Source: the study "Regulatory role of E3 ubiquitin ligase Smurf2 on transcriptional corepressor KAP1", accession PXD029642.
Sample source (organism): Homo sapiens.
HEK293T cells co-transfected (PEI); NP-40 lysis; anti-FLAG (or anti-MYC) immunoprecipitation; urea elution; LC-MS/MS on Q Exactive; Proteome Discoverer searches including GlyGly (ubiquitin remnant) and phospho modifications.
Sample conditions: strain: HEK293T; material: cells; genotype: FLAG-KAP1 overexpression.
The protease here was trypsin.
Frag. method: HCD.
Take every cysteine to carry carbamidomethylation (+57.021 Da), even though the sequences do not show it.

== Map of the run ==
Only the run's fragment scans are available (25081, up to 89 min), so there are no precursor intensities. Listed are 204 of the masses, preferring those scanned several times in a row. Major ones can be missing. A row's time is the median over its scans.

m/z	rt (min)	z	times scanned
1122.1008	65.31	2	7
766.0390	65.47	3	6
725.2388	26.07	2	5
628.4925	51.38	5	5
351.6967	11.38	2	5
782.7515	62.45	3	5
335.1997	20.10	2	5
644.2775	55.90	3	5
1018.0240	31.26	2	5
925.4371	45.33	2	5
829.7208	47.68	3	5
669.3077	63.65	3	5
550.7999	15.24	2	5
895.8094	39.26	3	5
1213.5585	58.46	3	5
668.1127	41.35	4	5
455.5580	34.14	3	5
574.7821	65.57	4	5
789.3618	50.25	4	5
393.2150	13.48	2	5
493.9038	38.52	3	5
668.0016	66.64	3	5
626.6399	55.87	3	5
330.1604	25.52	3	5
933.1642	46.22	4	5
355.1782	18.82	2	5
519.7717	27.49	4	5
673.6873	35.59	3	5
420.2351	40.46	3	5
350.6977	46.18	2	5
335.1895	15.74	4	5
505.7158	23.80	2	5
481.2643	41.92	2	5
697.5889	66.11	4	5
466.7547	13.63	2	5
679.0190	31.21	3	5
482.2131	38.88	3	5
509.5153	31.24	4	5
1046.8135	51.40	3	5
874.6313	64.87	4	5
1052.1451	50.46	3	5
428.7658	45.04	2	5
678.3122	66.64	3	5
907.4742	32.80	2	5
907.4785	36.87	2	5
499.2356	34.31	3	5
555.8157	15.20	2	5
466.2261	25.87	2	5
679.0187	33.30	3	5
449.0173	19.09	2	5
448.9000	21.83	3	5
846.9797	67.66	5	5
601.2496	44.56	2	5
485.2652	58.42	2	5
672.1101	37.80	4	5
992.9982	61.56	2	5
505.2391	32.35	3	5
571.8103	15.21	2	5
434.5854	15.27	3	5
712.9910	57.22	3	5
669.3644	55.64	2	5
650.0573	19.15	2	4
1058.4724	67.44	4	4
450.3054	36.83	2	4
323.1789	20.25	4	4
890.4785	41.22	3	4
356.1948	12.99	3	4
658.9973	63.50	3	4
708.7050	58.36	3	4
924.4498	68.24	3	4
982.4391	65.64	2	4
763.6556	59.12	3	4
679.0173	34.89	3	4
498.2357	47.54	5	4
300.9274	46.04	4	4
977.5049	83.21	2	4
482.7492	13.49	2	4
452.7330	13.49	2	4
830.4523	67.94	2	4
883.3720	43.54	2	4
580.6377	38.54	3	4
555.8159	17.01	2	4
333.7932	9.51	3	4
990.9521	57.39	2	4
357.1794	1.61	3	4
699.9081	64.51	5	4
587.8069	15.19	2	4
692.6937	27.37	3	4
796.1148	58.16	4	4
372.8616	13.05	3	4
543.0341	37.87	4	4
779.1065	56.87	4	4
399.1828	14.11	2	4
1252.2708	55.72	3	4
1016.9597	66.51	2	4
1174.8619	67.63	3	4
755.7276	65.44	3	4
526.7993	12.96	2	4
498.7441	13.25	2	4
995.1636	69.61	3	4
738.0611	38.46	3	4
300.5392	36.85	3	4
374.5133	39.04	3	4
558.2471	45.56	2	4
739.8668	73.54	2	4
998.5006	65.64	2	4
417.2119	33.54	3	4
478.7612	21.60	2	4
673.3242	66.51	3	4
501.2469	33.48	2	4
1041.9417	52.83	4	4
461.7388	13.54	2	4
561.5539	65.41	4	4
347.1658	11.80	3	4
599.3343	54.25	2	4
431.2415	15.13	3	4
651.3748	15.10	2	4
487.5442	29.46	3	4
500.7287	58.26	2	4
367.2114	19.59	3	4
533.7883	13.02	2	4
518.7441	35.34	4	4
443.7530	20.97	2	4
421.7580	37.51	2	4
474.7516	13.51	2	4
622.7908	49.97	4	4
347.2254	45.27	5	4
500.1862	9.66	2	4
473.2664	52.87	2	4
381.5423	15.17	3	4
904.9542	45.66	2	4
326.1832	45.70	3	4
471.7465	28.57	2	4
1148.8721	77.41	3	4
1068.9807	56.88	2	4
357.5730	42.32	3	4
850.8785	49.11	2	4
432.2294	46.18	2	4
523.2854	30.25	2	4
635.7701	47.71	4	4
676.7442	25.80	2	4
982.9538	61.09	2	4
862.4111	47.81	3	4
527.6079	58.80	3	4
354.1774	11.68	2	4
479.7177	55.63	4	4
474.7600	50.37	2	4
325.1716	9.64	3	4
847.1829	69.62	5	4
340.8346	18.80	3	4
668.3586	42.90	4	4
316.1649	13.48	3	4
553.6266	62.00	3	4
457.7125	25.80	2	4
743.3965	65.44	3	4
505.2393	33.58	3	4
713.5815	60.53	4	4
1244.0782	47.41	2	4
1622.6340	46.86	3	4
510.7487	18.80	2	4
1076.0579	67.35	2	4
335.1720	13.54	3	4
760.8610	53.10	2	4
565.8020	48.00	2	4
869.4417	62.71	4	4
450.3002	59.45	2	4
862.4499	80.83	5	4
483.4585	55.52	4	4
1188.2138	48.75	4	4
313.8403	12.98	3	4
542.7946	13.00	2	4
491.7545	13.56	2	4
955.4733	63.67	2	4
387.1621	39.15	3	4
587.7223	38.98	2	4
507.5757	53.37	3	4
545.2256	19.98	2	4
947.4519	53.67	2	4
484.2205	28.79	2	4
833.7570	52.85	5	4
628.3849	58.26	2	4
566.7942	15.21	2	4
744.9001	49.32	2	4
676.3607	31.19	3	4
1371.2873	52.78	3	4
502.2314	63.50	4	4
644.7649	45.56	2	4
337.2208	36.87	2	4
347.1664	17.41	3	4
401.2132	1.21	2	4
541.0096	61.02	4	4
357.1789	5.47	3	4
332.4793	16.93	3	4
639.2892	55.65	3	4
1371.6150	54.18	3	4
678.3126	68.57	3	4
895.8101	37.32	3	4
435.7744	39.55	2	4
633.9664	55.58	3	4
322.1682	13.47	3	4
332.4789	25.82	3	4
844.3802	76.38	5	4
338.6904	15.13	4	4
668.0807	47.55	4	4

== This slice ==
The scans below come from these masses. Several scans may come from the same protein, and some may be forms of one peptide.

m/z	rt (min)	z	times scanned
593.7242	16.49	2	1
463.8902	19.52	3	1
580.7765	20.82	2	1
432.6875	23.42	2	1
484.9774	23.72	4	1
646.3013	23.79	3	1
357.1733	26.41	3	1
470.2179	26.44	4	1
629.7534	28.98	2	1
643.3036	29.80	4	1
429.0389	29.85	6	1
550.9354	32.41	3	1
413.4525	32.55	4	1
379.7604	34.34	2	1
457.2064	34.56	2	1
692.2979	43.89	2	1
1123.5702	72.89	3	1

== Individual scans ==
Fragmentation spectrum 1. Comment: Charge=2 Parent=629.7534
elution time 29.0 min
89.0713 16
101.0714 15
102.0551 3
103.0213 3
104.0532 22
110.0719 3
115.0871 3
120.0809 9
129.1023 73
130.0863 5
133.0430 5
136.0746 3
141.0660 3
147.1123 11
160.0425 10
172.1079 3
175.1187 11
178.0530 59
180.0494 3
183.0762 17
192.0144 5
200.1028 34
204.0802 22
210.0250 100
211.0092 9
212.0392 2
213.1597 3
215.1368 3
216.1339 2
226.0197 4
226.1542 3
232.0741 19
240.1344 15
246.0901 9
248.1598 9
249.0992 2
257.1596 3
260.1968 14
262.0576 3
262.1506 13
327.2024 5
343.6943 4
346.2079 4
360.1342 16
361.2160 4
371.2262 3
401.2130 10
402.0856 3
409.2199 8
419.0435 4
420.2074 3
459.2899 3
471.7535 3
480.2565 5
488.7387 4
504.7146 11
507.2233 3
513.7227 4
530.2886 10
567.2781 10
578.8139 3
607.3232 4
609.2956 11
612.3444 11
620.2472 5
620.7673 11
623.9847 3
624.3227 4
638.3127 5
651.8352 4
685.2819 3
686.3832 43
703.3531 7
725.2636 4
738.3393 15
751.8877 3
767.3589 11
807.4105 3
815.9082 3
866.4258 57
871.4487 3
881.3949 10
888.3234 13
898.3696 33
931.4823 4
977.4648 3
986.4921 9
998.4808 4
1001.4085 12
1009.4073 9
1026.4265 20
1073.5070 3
Top candidate: CAQCEEAFSR via the M+1 peak 0.99
Ions assigned: 101.0714 is immonium Q, 102.0551 is immonium E, 120.0809 is immonium F, 133.0430 is a1, 175.1187 is y1, 204.0802 is a2, 232.0741 is b2, 262.1506 is y2, 360.1342 is b3, 409.2199 is y3, 480.2565 is y4, 504.7146 is y8-H2O^2+, 513.7227 is y8^2+, 609.2956 is y5, 620.2472 is precursor-H2O^2+, 738.3393 is y6, 898.3696 is y7, 1009.4073 is y8-NH3, 1026.4265 is y8

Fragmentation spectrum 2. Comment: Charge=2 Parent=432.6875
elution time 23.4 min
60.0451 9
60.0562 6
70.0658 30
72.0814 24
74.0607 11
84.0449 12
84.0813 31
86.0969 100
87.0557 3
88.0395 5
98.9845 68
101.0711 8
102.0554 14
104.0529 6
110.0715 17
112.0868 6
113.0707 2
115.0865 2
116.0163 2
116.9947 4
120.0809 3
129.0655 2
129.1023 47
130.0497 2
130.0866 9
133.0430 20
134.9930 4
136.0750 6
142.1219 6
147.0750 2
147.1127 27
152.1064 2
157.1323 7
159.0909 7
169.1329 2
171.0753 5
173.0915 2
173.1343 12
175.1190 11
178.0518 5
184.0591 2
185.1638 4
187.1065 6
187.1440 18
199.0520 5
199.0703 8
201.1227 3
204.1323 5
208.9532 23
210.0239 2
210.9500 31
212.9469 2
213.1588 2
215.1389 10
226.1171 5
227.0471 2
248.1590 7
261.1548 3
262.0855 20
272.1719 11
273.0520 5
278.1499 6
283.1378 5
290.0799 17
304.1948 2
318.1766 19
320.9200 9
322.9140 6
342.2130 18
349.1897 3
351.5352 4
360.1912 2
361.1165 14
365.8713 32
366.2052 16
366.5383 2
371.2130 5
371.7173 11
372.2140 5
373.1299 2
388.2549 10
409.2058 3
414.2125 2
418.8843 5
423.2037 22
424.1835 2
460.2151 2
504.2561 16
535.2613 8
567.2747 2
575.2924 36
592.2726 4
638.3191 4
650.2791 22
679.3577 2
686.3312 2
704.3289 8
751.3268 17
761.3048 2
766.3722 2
Top candidate: CEAWGNK 0.99
Ions assigned: 84.0449 is immonium E-H2O, 84.0813 is immonium K-NH3, 87.0557 is immonium N, 102.0554 is immonium E, 129.1023 is y1-H2O, 130.0866 is y1-NH3, 133.0430 is a1, 147.1127 is y1, 159.0909 is immonium W, 261.1548 is y2, 262.0855 is a2, 290.0799 is b2, 318.1766 is y3, 361.1165 is b3, 504.2561 is y4, 575.2924 is y5, 704.3289 is y6

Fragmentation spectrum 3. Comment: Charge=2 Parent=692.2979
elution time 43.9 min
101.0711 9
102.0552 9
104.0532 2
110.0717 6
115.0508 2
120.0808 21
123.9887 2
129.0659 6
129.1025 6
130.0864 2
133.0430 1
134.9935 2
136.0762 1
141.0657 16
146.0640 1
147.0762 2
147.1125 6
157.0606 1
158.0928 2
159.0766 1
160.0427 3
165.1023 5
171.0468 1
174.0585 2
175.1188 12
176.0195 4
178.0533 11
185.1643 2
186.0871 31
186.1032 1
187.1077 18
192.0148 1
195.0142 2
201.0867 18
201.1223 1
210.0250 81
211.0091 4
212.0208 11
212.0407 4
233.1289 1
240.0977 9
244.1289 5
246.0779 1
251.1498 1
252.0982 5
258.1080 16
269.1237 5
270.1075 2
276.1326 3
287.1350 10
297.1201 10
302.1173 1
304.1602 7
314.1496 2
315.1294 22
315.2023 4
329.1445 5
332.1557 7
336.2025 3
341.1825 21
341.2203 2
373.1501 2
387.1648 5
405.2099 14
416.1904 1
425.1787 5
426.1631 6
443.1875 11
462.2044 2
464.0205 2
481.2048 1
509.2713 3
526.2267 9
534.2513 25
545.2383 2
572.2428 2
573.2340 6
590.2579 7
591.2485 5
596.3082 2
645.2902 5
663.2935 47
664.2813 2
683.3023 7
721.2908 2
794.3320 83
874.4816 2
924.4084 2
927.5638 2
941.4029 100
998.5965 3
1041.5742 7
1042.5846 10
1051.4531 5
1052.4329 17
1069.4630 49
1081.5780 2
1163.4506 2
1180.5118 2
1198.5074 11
Top candidate: GGAEQFMEETER 0.99
Ions assigned: 101.0711 is immonium Q, 102.0552 is immonium E, 104.0532 is immonium M, 115.0508 is b2, 120.0808 is immonium F, 129.0659 is internal GA, 158.0928 is a3, 175.1188 is y1, 186.0871 is b3, 201.0867 is internal AE, 240.0977 is internal EQ-H2O, 258.1080 is internal EQ, 276.1326 is internal QF, 287.1350 is y2-NH3, 297.1201 is b4-H2O, 304.1602 is y2, 315.1294 is b4, 329.1445 is internal AEQ, 405.2099 is y3, 425.1787 is b5-H2O, 426.1631 is b5-NH3, 443.1875 is b5, 462.2044 is y7-H2O^2+, 526.2267 is y8-H2O^2+, 534.2513 is y4, 572.2428 is b6-H2O, 573.2340 is b6-NH3, 590.2579 is b6, 591.2485 is y9-NH3^2+, 645.2902 is y5-H2O, 663.2935 is y5, 721.2908 is b7, 794.3320 is y6, 941.4029 is y7, 1051.4531 is y8-H2O, 1052.4329 is y8-NH3, 1069.4630 is y8, 1198.5074 is y9

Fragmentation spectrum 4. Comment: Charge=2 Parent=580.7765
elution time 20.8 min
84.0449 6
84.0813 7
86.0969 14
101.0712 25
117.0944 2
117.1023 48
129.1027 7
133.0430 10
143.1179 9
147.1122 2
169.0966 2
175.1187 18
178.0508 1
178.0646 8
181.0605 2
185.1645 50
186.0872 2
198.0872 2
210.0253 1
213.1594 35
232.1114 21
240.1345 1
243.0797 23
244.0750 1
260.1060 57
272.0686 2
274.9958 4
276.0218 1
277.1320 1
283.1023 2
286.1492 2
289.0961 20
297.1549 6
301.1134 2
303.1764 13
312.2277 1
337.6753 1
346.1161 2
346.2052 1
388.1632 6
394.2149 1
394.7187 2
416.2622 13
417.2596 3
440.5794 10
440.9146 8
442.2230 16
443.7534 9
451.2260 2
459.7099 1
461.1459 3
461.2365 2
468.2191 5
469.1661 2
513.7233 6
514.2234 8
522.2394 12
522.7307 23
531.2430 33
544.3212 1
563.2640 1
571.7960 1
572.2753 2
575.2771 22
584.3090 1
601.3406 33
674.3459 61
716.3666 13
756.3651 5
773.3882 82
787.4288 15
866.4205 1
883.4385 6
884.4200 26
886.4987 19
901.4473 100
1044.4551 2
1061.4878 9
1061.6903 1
Top candidate: VCQGDGQLQR 0.99
Ions assigned: 84.0449 is immonium Q-NH3, 86.0969 is immonium L/I, 101.0712 is immonium Q, 133.0430 is immonium C(cam), 175.1187 is y1, 186.0872 is internal QG, 232.1114 is a2, 260.1060 is b2, 286.1492 is y2-NH3, 289.0961 is internal CQ, 301.1134 is internal QGD, 303.1764 is y2, 346.1161 is internal CQG, 388.1632 is b3, 416.2622 is y3, 442.2230 is y8-H2O^2+, 451.2260 is y8^2+, 461.1459 is internal CQGD, 522.2394 is y9-H2O^2+, 522.7307 is y9-NH3^2+, 531.2430 is y9^2+, 544.3212 is y4, 584.3090 is y5-NH3, 601.3406 is y5, 716.3666 is y6, 756.3651 is y7-NH3, 773.3882 is y7, 883.4385 is y8-H2O, 884.4200 is y8-NH3, 901.4473 is y8, 1044.4551 is y9-NH3

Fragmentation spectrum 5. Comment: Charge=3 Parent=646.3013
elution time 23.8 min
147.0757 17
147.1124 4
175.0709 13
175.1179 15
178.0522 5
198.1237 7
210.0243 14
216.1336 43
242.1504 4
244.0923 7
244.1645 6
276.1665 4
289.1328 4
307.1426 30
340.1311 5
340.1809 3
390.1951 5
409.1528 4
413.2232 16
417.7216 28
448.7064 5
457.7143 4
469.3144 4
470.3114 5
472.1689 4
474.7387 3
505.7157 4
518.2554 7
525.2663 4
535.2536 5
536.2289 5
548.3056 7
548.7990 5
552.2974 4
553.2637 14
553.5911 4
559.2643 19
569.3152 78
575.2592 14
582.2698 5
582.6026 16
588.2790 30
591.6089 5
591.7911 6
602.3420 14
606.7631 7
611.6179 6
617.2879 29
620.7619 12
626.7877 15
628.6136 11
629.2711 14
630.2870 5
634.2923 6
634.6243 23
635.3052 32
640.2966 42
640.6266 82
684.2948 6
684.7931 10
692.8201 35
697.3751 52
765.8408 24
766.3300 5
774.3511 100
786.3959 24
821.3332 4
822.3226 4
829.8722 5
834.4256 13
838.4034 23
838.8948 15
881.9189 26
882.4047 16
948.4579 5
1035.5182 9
Top candidate: SSSKYDSFSNHQGVHTR 0.99
Ions assigned: 147.0757 is a2, 175.0709 is b2, 175.1179 is y1, 198.1237 is internal SK-H2O, 216.1336 is internal SK, 244.0923 is b3-H2O, 276.1665 is y2, 340.1809 is y6-H2O^2+, 390.1951 is b4, 413.2232 is y3, 417.7216 is y7^2+, 474.7387 is y8^2+, 518.2554 is y9^2+, 525.2663 is a5, 535.2536 is b5-H2O, 536.2289 is b5-NH3, 552.2974 is y5-NH3, 553.2637 is b5, 559.2643 is y14^3+, 569.3152 is y5, 588.2790 is y15^3+, 591.7911 is y10^2+, 617.2879 is y16^3+, 620.7619 is b11^2+, 626.7877 is y11-NH3^2+, 635.3052 is y11^2+, 640.2966 is precursor-H2O^3+, 640.6266 is precursor-NH3^3+, 684.2948 is y12-NH3^2+, 684.7931 is b12^2+, 692.8201 is y12^2+, 697.3751 is y6, 765.8408 is y13-NH3^2+, 774.3511 is y13^2+, 829.8722 is y14-NH3^2+, 834.4256 is y7, 838.4034 is y14^2+, 881.9189 is y15^2+, 948.4579 is y8, 1035.5182 is y9

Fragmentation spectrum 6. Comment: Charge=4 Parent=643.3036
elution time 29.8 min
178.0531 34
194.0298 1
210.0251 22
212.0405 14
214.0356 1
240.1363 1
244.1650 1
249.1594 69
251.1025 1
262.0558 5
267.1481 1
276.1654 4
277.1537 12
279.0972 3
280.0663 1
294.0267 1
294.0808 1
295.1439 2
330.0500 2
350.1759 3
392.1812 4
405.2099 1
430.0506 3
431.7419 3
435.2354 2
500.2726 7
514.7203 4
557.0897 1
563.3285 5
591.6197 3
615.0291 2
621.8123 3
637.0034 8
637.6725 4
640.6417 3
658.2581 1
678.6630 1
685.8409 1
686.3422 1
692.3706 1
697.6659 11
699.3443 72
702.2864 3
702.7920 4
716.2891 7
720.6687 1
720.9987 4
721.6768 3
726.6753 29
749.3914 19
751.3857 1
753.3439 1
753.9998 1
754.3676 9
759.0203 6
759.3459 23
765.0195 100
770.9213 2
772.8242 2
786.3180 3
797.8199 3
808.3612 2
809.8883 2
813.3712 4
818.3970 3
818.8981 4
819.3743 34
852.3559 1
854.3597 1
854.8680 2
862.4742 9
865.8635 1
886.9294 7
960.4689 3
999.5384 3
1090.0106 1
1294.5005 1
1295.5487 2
Top candidate: LYDSGNFHQHQNEHIGEKPYR via the M+1 peak 0.65 or LYDSGN[Deamidated]FHQHQNEHIGEKPYR 0.25
Ions assigned for the first candidate: 249.1594 is a2, 251.1025 is internal YD-CO, 277.1537 is b2, 279.0972 is internal YD, 392.1812 is b3, 431.7419 is y7^2+, 435.2354 is y3, 500.2726 is y8^2+, 563.3285 is y4, 591.6197 is y14^3+, 621.8123 is y10^2+, 640.6417 is y15^3+, 678.6630 is y16^3+, 685.8409 is y11^2+, 686.3422 is y11^2+ 13C, 692.3706 is y5, 697.6659 is y17^3+, 726.6753 is y18^3+, 749.3914 is y6, 754.3676 is y12^2+, 765.0195 is y19^3+, 809.8883 is y13-NH3^2+, 818.3970 is y13^2+, 818.8981 is y13^2+ 13C, 819.3743 is y20^3+, 854.3597 is b14^2+, 854.8680 is b14^2+ 13C, 862.4742 is y7, 886.9294 is y14^2+, 960.4689 is y15^2+, 999.5384 is y8

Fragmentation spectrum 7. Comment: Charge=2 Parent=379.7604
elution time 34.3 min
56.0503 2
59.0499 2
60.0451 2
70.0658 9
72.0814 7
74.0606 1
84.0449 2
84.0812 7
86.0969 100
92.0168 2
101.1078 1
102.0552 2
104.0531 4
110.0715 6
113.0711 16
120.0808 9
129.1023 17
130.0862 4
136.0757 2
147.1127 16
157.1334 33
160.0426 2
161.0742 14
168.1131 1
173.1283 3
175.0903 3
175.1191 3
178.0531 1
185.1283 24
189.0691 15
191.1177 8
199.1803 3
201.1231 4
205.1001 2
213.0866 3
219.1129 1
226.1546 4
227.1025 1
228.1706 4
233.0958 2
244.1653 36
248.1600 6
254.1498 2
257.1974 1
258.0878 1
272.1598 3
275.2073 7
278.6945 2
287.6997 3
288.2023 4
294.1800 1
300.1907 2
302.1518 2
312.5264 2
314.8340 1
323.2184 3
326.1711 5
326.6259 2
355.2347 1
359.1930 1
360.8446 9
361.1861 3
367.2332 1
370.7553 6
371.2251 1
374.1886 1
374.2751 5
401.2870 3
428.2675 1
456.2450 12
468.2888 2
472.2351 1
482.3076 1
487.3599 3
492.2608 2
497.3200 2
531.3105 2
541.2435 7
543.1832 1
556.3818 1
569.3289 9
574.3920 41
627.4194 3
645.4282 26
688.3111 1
Top candidate: IAVTVKK 0.95
Ions assigned: 72.0814 is immonium V, 74.0606 is immonium T, 84.0812 is immonium K-NH3, 86.0969 is immonium L/I, 101.1078 is immonium K, 129.1023 is y1-H2O, 130.0862 is y1-NH3, 147.1127 is y1, 157.1334 is a2, 173.1283 is internal VT-CO, 185.1283 is b2, 201.1231 is internal VT, 228.1706 is internal VK, 254.1498 is internal AVT-H2O, 257.1974 is y2-H2O, 272.1598 is internal AVT, 275.2073 is y2, 278.6945 is y5-H2O^2+, 287.6997 is y5^2+, 300.1907 is internal VTV, 323.2184 is y6^2+, 367.2332 is b4-H2O, 370.7553 is precursor-H2O^2+, 374.2751 is y3, 556.3818 is y5-H2O, 574.3920 is y5, 627.4194 is y6-H2O, 645.4282 is y6

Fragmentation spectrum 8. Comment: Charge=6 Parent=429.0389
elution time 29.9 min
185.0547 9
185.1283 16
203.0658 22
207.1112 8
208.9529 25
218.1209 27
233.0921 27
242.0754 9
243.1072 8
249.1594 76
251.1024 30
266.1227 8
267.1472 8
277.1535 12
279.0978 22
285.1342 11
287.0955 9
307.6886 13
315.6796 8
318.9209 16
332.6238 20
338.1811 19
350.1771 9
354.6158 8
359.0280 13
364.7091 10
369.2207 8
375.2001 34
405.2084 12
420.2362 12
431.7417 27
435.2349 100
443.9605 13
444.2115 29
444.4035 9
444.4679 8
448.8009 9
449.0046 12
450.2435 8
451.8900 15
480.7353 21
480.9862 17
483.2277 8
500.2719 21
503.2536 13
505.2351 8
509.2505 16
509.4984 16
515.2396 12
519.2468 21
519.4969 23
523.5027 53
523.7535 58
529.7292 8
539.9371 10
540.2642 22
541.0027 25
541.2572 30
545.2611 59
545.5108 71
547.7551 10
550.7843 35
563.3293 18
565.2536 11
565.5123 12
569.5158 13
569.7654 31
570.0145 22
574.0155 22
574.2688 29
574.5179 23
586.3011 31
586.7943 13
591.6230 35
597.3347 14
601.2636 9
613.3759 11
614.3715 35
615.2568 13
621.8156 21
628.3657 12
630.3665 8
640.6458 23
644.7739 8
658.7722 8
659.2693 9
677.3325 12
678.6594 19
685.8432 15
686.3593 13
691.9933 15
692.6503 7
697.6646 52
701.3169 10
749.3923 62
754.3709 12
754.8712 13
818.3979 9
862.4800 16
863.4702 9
Top candidate: LYDSGNFHQHQNEHIGEKPYR 0.99
Ions assigned: 218.1209 is y3^2+, 249.1594 is a2, 277.1535 is b2, 338.1811 is y2, 375.2001 is y6^2+, 431.7417 is y7^2+, 435.2349 is y3, 500.2719 is y8^2+, 503.2536 is y12^3+, 563.3293 is y4, 591.6230 is y14^3+, 621.8156 is y10^2+, 640.6458 is y15^3+, 677.3325 is y11-NH3^2+, 678.6594 is y16^3+, 685.8432 is y11^2+, 697.6646 is y17^3+, 749.3923 is y6, 754.3709 is y12^2+, 754.8712 is y12^2+ 13C, 818.3979 is y13^2+, 862.4800 is y7

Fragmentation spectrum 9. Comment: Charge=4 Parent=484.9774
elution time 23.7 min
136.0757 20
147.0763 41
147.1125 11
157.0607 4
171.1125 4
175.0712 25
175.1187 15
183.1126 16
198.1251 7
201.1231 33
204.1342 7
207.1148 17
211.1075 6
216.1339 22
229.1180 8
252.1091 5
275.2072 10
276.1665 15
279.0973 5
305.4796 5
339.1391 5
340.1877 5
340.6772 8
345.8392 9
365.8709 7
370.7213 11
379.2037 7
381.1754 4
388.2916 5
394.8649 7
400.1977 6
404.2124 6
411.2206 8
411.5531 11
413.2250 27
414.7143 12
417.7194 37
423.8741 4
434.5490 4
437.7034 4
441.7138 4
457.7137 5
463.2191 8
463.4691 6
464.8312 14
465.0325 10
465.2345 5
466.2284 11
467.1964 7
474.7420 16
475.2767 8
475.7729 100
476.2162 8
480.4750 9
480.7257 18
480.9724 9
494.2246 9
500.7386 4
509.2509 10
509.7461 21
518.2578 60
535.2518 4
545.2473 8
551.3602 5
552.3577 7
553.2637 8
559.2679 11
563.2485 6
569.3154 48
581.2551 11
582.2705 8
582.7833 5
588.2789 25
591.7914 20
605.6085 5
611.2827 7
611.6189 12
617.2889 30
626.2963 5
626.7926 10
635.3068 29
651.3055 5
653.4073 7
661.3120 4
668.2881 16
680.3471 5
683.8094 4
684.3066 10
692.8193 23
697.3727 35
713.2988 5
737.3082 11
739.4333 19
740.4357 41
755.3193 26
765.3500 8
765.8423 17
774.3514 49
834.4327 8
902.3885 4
The same neutral mass as scan 5, at another charge and at about the same time. Shared peaks include scan 5's y9^2+, y10^2+, y11^2+, y12^2+, y13^2+, y14^3+, y15^3+ and y16^3+.
Top candidate: SSSKYDSFSNHQGVHTR 0.99
Ions assigned: 136.0757 is immonium Y, 147.0763 is a2, 157.0607 is b2-H2O, 175.0712 is b2, 175.1187 is y1, 198.1251 is internal SK-H2O, 207.1148 is y3^2+, 216.1339 is internal SK, 252.1091 is internal NH, 276.1665 is y2, 279.0973 is internal YD, 339.1391 is internal SNH, 340.1877 is y6-H2O^2+, 340.6772 is y6-NH3^2+, 345.8392 is y9^3+, 394.8649 is y10^3+, 413.2250 is y3, 417.7194 is y7^2+, 423.8741 is y11^3+, 463.2191 is y16^4+, 463.4691 is y16^4+ 13C, 466.2284 is y8-NH3^2+, 467.1964 is internal SNHQ, 474.7420 is y8^2+, 480.4750 is precursor-H2O^4+, 480.7257 is precursor-NH3^4+, 480.9724 is precursor-NH3^4+ 13C, 494.2246 is internal SKYD, 509.2509 is y9-H2O^2+, 509.7461 is y9-NH3^2+, 518.2578 is y9^2+, 535.2518 is b5-H2O, 553.2637 is b5, 559.2679 is y14^3+, 569.3154 is y5, 582.7833 is y10-H2O^2+, 588.2789 is y15^3+, 591.7914 is y10^2+, 617.2889 is y16^3+, 626.2963 is y11-H2O^2+, 626.7926 is y11-NH3^2+, 635.3068 is y11^2+, 668.2881 is b6, 680.3471 is y6-NH3, 683.8094 is y12-H2O^2+, 684.3066 is y12-NH3^2+, 692.8193 is y12^2+, 697.3727 is y6, 713.2988 is b13^2+, 737.3082 is b7-H2O, 755.3193 is b7, 765.3500 is y13-H2O^2+, 765.8423 is y13-NH3^2+, 774.3514 is y13^2+, 834.4327 is y7, 902.3885 is b8

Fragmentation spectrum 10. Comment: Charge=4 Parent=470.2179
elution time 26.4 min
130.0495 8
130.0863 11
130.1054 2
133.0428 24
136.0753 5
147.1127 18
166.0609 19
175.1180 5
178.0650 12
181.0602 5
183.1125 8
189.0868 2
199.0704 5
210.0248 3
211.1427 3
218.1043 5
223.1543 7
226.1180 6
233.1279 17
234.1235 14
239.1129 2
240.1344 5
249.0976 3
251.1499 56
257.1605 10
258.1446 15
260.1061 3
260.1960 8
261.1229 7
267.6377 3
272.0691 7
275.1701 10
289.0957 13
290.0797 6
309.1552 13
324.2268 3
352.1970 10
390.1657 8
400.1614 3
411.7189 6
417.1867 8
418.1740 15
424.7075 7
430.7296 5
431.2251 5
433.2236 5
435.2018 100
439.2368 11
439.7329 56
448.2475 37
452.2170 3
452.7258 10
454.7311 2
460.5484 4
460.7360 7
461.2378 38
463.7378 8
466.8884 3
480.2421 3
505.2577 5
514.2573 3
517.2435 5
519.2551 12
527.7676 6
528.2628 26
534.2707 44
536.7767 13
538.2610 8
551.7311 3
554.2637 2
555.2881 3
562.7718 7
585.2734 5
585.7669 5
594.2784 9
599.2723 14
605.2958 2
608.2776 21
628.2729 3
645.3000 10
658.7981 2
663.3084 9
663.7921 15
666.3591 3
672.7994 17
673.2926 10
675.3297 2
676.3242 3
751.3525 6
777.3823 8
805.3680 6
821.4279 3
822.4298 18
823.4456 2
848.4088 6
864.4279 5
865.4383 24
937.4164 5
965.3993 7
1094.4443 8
Top candidate: IHTGEKPYECEVCQK 0.99
Ions assigned: 130.0863 is y1-NH3, 133.0428 is immonium C(cam), 136.0753 is immonium Y, 147.1127 is y1, 218.1043 is y3^2+, 223.1543 is a2, 233.1279 is internal PY-CO, 239.1129 is internal HT, 251.1499 is b2, 257.1605 is y2-H2O, 258.1446 is y2-NH3, 260.1061 is internal VC, 261.1229 is internal PY, 267.6377 is y4^2+, 272.0691 is internal EC-H2O, 275.1701 is y2, 289.0957 is internal CQ, 290.0797 is internal EC, 352.1970 is b3, 390.1657 is internal PYE, 418.1740 is y3-NH3, 435.2018 is y3, 454.7311 is b8-H2O^2+, 463.7378 is b8^2+, 517.2435 is y4-NH3, 519.2551 is b9-H2O^2+, 528.2628 is b9^2+, 534.2707 is y4, 538.2610 is b5, 599.2723 is b10-H2O^2+, 608.2776 is b10^2+, 645.3000 is y5-H2O, 663.3084 is y5, 663.7921 is b11-H2O^2+, 666.3591 is b6, 672.7994 is b11^2+

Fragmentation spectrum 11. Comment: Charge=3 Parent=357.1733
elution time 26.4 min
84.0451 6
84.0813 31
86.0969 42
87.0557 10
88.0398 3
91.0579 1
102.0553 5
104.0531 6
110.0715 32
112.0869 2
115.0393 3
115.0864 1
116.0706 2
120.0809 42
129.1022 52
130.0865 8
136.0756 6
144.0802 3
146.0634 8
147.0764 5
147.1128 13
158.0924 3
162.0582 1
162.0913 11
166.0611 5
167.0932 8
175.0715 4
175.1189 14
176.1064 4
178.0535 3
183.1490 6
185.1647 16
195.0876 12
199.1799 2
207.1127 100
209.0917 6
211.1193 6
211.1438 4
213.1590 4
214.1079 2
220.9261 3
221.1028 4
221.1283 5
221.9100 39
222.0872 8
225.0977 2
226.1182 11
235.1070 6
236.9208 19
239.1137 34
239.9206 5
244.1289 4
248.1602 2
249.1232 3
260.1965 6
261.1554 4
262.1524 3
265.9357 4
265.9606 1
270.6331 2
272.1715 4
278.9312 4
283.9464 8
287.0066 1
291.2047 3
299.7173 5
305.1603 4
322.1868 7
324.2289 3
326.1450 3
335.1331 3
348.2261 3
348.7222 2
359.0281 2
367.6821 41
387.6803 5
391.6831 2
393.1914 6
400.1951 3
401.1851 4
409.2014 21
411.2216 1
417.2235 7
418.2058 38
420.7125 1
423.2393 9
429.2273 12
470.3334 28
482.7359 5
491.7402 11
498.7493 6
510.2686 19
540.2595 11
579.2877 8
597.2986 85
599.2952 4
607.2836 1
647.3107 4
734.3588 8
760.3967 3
Top candidate: SFTHSSTFR 0.99
Ions assigned: 110.0715 is immonium H, 112.0869 is immonium R-NH3, 120.0809 is immonium F, 147.0764 is internal SS-CO, 158.0924 is y1-NH3, 175.0715 is internal SS, 175.1189 is y1, 207.1127 is a2, 211.1193 is internal TH-CO, 221.1028 is internal TH-H2O, 221.1283 is internal FT-CO, 225.0977 is internal HS, 235.1070 is b2, 239.1137 is internal TH, 249.1232 is internal FT, 305.1603 is y2-NH3, 322.1868 is y2, 326.1450 is internal THS, 367.6821 is y6^2+, 409.2014 is y7-H2O^2+, 418.2058 is y7^2+, 423.2393 is y3, 482.7359 is y8-H2O^2+, 491.7402 is y8^2+, 510.2686 is y4, 579.2877 is y5-H2O, 597.2986 is y5, 734.3588 is y6

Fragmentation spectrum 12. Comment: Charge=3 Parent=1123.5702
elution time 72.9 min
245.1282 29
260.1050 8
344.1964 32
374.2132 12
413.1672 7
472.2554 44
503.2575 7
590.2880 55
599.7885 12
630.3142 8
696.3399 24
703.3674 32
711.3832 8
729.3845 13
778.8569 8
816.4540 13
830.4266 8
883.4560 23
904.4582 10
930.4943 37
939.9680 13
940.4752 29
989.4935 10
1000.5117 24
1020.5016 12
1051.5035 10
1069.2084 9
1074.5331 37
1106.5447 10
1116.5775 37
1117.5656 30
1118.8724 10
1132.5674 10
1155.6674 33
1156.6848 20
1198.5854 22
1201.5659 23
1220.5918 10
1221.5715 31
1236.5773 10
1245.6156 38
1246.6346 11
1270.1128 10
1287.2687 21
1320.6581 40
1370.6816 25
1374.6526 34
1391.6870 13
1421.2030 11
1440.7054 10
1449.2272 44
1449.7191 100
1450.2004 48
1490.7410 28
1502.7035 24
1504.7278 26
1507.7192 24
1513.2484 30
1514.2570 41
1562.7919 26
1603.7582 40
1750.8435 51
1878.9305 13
Top candidate: FPVQGTVTFEDVAVKFTQEEWNLLSEAQR 0.90 or PFVQGTVTFEDVAVKFTQEEWNLLSEAQR 0.10
Ions assigned for the first candidate: 245.1282 is b2, 344.1964 is b3, 374.2132 is y3, 472.2554 is b4, 503.2575 is y4, 590.2880 is y5, 630.3142 is b6, 703.3674 is y6, 711.3832 is b7-H2O, 729.3845 is b7, 816.4540 is y7, 830.4266 is b8, 883.4560 is b16^2+, 930.4943 is y8, 939.9680 is y15^2+, 940.4752 is y15^2+ 13C, 989.4935 is y16^2+, 1074.5331 is y28^3+, 1106.5447 is b10, 1116.5775 is y9, 1117.5656 is precursor-H2O^3+, 1221.5715 is b11, 1245.6156 is y10, 1270.1128 is y21^2+, 1320.6581 is b12, 1374.6526 is y11, 1391.6870 is b13, 1440.7054 is y25-NH3^2+, 1449.2272 is y25^2+, 1449.7191 is y25^2+ 13C, 1490.7410 is b14, 1502.7035 is y12, 1504.7278 is y26-NH3^2+, 1513.2484 is y26^2+, 1562.7919 is y27^2+, 1603.7582 is y13, 1750.8435 is y14, 1878.9305 is y15

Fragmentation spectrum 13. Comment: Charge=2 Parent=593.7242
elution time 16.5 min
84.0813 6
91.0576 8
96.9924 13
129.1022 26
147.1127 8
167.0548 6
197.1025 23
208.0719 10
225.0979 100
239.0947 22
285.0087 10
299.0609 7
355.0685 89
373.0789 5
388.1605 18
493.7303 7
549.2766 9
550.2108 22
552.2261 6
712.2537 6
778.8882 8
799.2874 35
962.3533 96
Top candidate: SHYSCGGCMK 0.99
Ions assigned: 84.0813 is immonium K-NH3, 129.1022 is y1-H2O, 147.1127 is y1, 197.1025 is a2, 225.0979 is b2, 388.1605 is b3, 550.2108 is y9^2+, 552.2261 is y5, 712.2537 is y6, 799.2874 is y7, 962.3533 is y8

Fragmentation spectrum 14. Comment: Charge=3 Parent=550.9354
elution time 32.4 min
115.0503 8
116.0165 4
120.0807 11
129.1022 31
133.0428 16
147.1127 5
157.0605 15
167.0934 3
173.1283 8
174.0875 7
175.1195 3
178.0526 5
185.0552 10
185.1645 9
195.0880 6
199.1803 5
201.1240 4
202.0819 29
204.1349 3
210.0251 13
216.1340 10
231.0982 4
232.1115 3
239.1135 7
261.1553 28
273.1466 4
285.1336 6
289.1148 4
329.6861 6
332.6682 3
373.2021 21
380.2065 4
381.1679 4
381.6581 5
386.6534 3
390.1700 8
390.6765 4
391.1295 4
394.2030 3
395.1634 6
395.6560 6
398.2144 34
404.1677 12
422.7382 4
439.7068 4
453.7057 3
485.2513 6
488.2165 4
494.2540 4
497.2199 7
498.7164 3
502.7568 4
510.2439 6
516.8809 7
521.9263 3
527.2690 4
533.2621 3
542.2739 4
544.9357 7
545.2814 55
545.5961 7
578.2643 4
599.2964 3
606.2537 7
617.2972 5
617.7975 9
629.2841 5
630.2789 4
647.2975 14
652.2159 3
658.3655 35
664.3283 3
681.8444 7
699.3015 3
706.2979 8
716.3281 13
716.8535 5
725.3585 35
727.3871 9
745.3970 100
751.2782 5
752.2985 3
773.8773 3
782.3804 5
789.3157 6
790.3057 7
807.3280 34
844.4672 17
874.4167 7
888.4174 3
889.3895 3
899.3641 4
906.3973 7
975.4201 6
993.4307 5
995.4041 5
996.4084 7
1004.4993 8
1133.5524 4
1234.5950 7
Top candidate: SNSKTECVSLFHGGK 0.99
Ions assigned: 115.0503 is internal GG, 120.0807 is immonium F, 129.1022 is y1-H2O, 133.0428 is immonium C(cam), 147.1127 is y1, 167.0934 is internal HG-CO, 173.1283 is internal SL-CO, 174.0875 is a2, 185.0552 is b2-NH3, 195.0880 is internal HG, 201.1240 is internal SL, 202.0819 is b2, 204.1349 is y2, 216.1340 is internal SK, 231.0982 is internal TE, 261.1553 is y3, 273.1466 is y5^2+, 285.1336 is internal FH, 289.1148 is b3, 329.6861 is y6^2+, 373.2021 is y7^2+, 380.2065 is y4-H2O, 391.1295 is internal TEC, 395.1634 is b7-H2O^2+, 395.6560 is b7-NH3^2+, 398.2144 is y4, 404.1677 is b7^2+, 422.7382 is y8^2+, 453.7057 is b8^2+, 485.2513 is internal SLFH, 488.2165 is b9-H2O^2+, 497.2199 is b9^2+, 502.7568 is y9^2+, 521.9263 is y14^3+, 544.9357 is precursor-H2O^3+, 545.2814 is y5, 617.7975 is y11^2+, 629.2841 is b6-H2O, 630.2789 is b6-NH3, 647.2975 is b6, 658.3655 is y6, 681.8444 is y12^2+, 716.8535 is y13-NH3^2+, 725.3585 is y13^2+, 727.3871 is y7-H2O, 745.3970 is y7, 773.8773 is y14-NH3^2+, 782.3804 is y14^2+, 789.3157 is b7-H2O, 790.3057 is b7-NH3, 807.3280 is b7, 844.4672 is y8, 906.3973 is b8, 975.4201 is b9-H2O, 993.4307 is b9, 1004.4993 is y9, 1133.5524 is y10, 1234.5950 is y11

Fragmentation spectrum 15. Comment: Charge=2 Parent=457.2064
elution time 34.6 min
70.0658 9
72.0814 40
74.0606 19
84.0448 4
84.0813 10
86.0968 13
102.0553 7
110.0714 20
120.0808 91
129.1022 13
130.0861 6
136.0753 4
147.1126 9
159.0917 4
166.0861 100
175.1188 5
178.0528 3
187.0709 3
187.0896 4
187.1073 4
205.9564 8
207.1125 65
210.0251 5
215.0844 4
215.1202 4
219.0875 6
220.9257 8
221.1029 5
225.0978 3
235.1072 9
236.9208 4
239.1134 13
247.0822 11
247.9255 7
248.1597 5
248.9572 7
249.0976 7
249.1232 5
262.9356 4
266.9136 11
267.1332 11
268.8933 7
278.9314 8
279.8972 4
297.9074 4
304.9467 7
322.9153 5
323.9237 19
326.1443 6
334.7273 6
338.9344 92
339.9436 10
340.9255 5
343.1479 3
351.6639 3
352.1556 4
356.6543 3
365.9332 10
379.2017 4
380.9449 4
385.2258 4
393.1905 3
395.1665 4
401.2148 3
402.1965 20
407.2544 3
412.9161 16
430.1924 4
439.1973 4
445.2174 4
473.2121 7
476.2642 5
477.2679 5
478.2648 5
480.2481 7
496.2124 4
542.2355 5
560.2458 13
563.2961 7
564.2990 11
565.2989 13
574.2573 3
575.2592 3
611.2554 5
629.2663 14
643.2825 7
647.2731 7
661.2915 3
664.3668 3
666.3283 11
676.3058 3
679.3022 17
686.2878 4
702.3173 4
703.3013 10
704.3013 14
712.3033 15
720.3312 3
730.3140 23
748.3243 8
Against scan 11, this peptide measures about 156.10 Da lighter. Shared peaks include that scan's b2. Moved by the same mass: scan 11's y2 to 166.0861 (y1 here), y3 to 267.1332 (y2 here).
Top candidate: SFTHSSTF 0.95
Ions assigned: 74.0606 is immonium T, 110.0714 is immonium H, 120.0808 is immonium F, 166.0861 is y1, 207.1125 is a2, 235.1072 is b2, 249.1232 is y2-H2O, 267.1332 is y2, 326.1443 is internal THS, 445.2174 is a4, 473.2121 is b4, 542.2355 is b5-H2O, 560.2458 is b5, 629.2663 is b6-H2O, 647.2731 is b6, 661.2915 is y6-H2O, 679.3022 is y6, 720.3312 is a7, 730.3140 is b7-H2O, 748.3243 is b7

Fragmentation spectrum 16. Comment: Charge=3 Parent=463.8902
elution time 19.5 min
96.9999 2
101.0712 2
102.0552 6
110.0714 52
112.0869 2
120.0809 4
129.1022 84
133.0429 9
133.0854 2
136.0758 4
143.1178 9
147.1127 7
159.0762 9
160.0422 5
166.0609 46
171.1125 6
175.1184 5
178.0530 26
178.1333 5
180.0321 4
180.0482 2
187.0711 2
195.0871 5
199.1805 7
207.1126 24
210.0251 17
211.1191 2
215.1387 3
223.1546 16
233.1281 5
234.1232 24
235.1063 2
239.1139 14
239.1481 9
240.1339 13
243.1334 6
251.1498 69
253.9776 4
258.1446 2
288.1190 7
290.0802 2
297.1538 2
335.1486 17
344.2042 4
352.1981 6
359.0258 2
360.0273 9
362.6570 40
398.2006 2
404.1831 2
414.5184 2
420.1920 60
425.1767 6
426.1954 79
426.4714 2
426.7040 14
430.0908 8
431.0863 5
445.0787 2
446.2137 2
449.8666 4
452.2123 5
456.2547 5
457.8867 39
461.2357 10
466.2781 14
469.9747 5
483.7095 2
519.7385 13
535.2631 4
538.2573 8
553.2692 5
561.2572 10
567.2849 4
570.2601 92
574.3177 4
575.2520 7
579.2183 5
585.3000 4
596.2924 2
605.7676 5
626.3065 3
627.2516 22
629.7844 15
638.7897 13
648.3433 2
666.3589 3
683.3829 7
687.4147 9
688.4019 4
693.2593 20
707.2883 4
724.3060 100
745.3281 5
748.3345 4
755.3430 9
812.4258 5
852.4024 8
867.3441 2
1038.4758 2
Top candidate: IHTGEKPYECR 0.98
Ions assigned: 102.0552 is immonium E, 110.0714 is immonium H, 112.0869 is immonium R-NH3, 133.0429 is immonium C(cam), 136.0758 is immonium Y, 159.0762 is internal TG, 175.1184 is y1, 187.0711 is internal GE, 211.1191 is internal HT-CO, 223.1546 is a2, 239.1139 is internal HT, 240.1339 is internal EK-H2O, 251.1498 is b2, 258.1446 is internal EK, 288.1190 is internal TGE, 290.0802 is internal EC, 335.1486 is y2, 352.1981 is b3, 362.6570 is y5^2+, 425.1767 is internal HTGE, 426.1954 is y10^3+, 426.7040 is y6^2+, 457.8867 is precursor-H2O^3+, 519.7385 is y8^2+, 538.2573 is b5, 561.2572 is y9-H2O^2+, 570.2601 is y9^2+, 627.2516 is y4, 629.7844 is y10-H2O^2+, 638.7897 is y10^2+, 648.3433 is b6-H2O, 666.3589 is b6, 724.3060 is y5, 852.4024 is y6

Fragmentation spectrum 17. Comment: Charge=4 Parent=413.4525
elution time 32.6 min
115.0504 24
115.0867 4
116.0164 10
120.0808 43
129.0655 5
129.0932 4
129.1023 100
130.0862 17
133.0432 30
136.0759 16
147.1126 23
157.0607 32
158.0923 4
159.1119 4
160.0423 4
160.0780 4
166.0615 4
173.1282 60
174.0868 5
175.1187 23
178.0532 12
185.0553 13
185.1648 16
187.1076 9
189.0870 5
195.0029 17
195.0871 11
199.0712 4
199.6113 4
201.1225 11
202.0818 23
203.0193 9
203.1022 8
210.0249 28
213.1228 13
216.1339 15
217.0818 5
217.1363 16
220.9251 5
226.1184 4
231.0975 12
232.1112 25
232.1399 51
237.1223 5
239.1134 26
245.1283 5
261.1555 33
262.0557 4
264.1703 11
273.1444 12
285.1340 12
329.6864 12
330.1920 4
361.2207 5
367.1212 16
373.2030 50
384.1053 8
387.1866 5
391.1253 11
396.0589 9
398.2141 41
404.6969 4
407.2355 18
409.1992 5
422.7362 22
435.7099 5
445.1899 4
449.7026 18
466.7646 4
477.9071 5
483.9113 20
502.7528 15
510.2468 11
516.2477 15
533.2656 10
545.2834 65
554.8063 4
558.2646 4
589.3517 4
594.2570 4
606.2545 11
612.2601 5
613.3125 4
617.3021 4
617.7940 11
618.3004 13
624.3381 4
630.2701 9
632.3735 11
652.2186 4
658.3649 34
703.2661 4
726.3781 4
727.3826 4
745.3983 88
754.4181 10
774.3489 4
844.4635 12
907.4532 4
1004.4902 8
Same neutral mass as scan 14, at another charge and at about the same time. Shared peaks include scan 14's y6^2+, y7, y7^2+, y8, y8^2+, y9, y9^2+ and y11^2+.
Top candidate: SNSKTECVSLFHGGK 0.99
Ions assigned: 115.0504 is internal GG, 120.0808 is immonium F, 129.1023 is y1-H2O, 130.0862 is y1-NH3, 133.0432 is immonium C(cam), 147.1126 is y1, 173.1282 is internal SL-CO, 174.0868 is a2, 185.0553 is b2-NH3, 187.1076 is y2-NH3, 195.0871 is internal HG, 199.6113 is y4^2+, 201.1225 is internal SL, 202.0818 is b2, 203.1022 is internal TE-CO, 216.1339 is internal SK, 231.0975 is internal TE, 261.1555 is y3, 273.1444 is y5^2+, 285.1340 is internal FH, 329.6864 is y6^2+, 373.2030 is y7^2+, 391.1253 is internal TEC, 398.2141 is y4, 409.1992 is precursor-NH3^4+, 422.7362 is y8^2+, 445.1899 is b8-NH3^2+, 483.9113 is y13^3+, 502.7528 is y9^2+, 545.2834 is y5, 558.2646 is y10-H2O^2+, 617.7940 is y11^2+, 618.3004 is y11^2+ 13C, 630.2701 is b6-NH3, 658.3649 is y6, 727.3826 is y7-H2O, 745.3983 is y7, 844.4635 is y8, 1004.4902 is y9

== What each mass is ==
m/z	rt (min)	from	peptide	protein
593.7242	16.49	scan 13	SHYSCGGCMK	ZNF552
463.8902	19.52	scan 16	IHTGEKPYECR	ZNF300 (or a close relative)
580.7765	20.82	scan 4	VCQGDGQLQR	ZNF300
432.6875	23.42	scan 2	CEAWGNK	ZNF552 (or a close relative)
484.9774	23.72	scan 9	SSSKYDSFSNHQGVHTR	ZNF552
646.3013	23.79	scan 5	SSSKYDSFSNHQGVHTR	ZNF552
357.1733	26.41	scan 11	SFTHSSTFR	ZNF552
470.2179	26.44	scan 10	IHTGEKPYECEVCQK	ZNF552
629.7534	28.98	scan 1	CAQCEEAFSR via the M+1 peak	ZNF300
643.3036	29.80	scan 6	LYDSGNFHQHQNEHIGEKPYR via the M+1 peak (uncertain)	ZNF552 (or a close relative)
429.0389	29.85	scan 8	LYDSGNFHQHQNEHIGEKPYR	ZNF552 (or a close relative)
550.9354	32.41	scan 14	SNSKTECVSLFHGGK	ZNF552
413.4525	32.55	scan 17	SNSKTECVSLFHGGK	ZNF552
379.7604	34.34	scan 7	IAVTVKK	CCT7
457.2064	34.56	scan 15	SFTHSSTF	ZNF552 (or a close relative)
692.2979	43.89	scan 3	GGAEQFMEETER	CCT7
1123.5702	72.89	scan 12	FPVQGTVTFEDVAVKFTQEEWNLLSEAQR	ZNF552

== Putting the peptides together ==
- Scans 1, 4 and 16: 3 peptides of Zinc finger protein 300 (ZNF300, Q96RE9). These scans cover residues 127-136, 374-384 and 439-448 of its 604 residues. 1 of the peptides could also come from a close relative.
- Scans 2, 5, 6, 8, 9, 10, 11, 12, 13, 14, 15 and 17: 9 peptides of Zinc finger protein 552 (ZNF552, Q9H707). These scans cover residues 8-36, 121-148, 195-219, 248-264, 289-303 and 332-340 of its 407 residues. 3 of the peptides could also come from a close relative.
- Scans 3 and 7: 2 peptides of T-complex protein 1 subunit eta (CCT7, Q99832). These scans cover residues 139-145 and 376-387 of its 543 residues.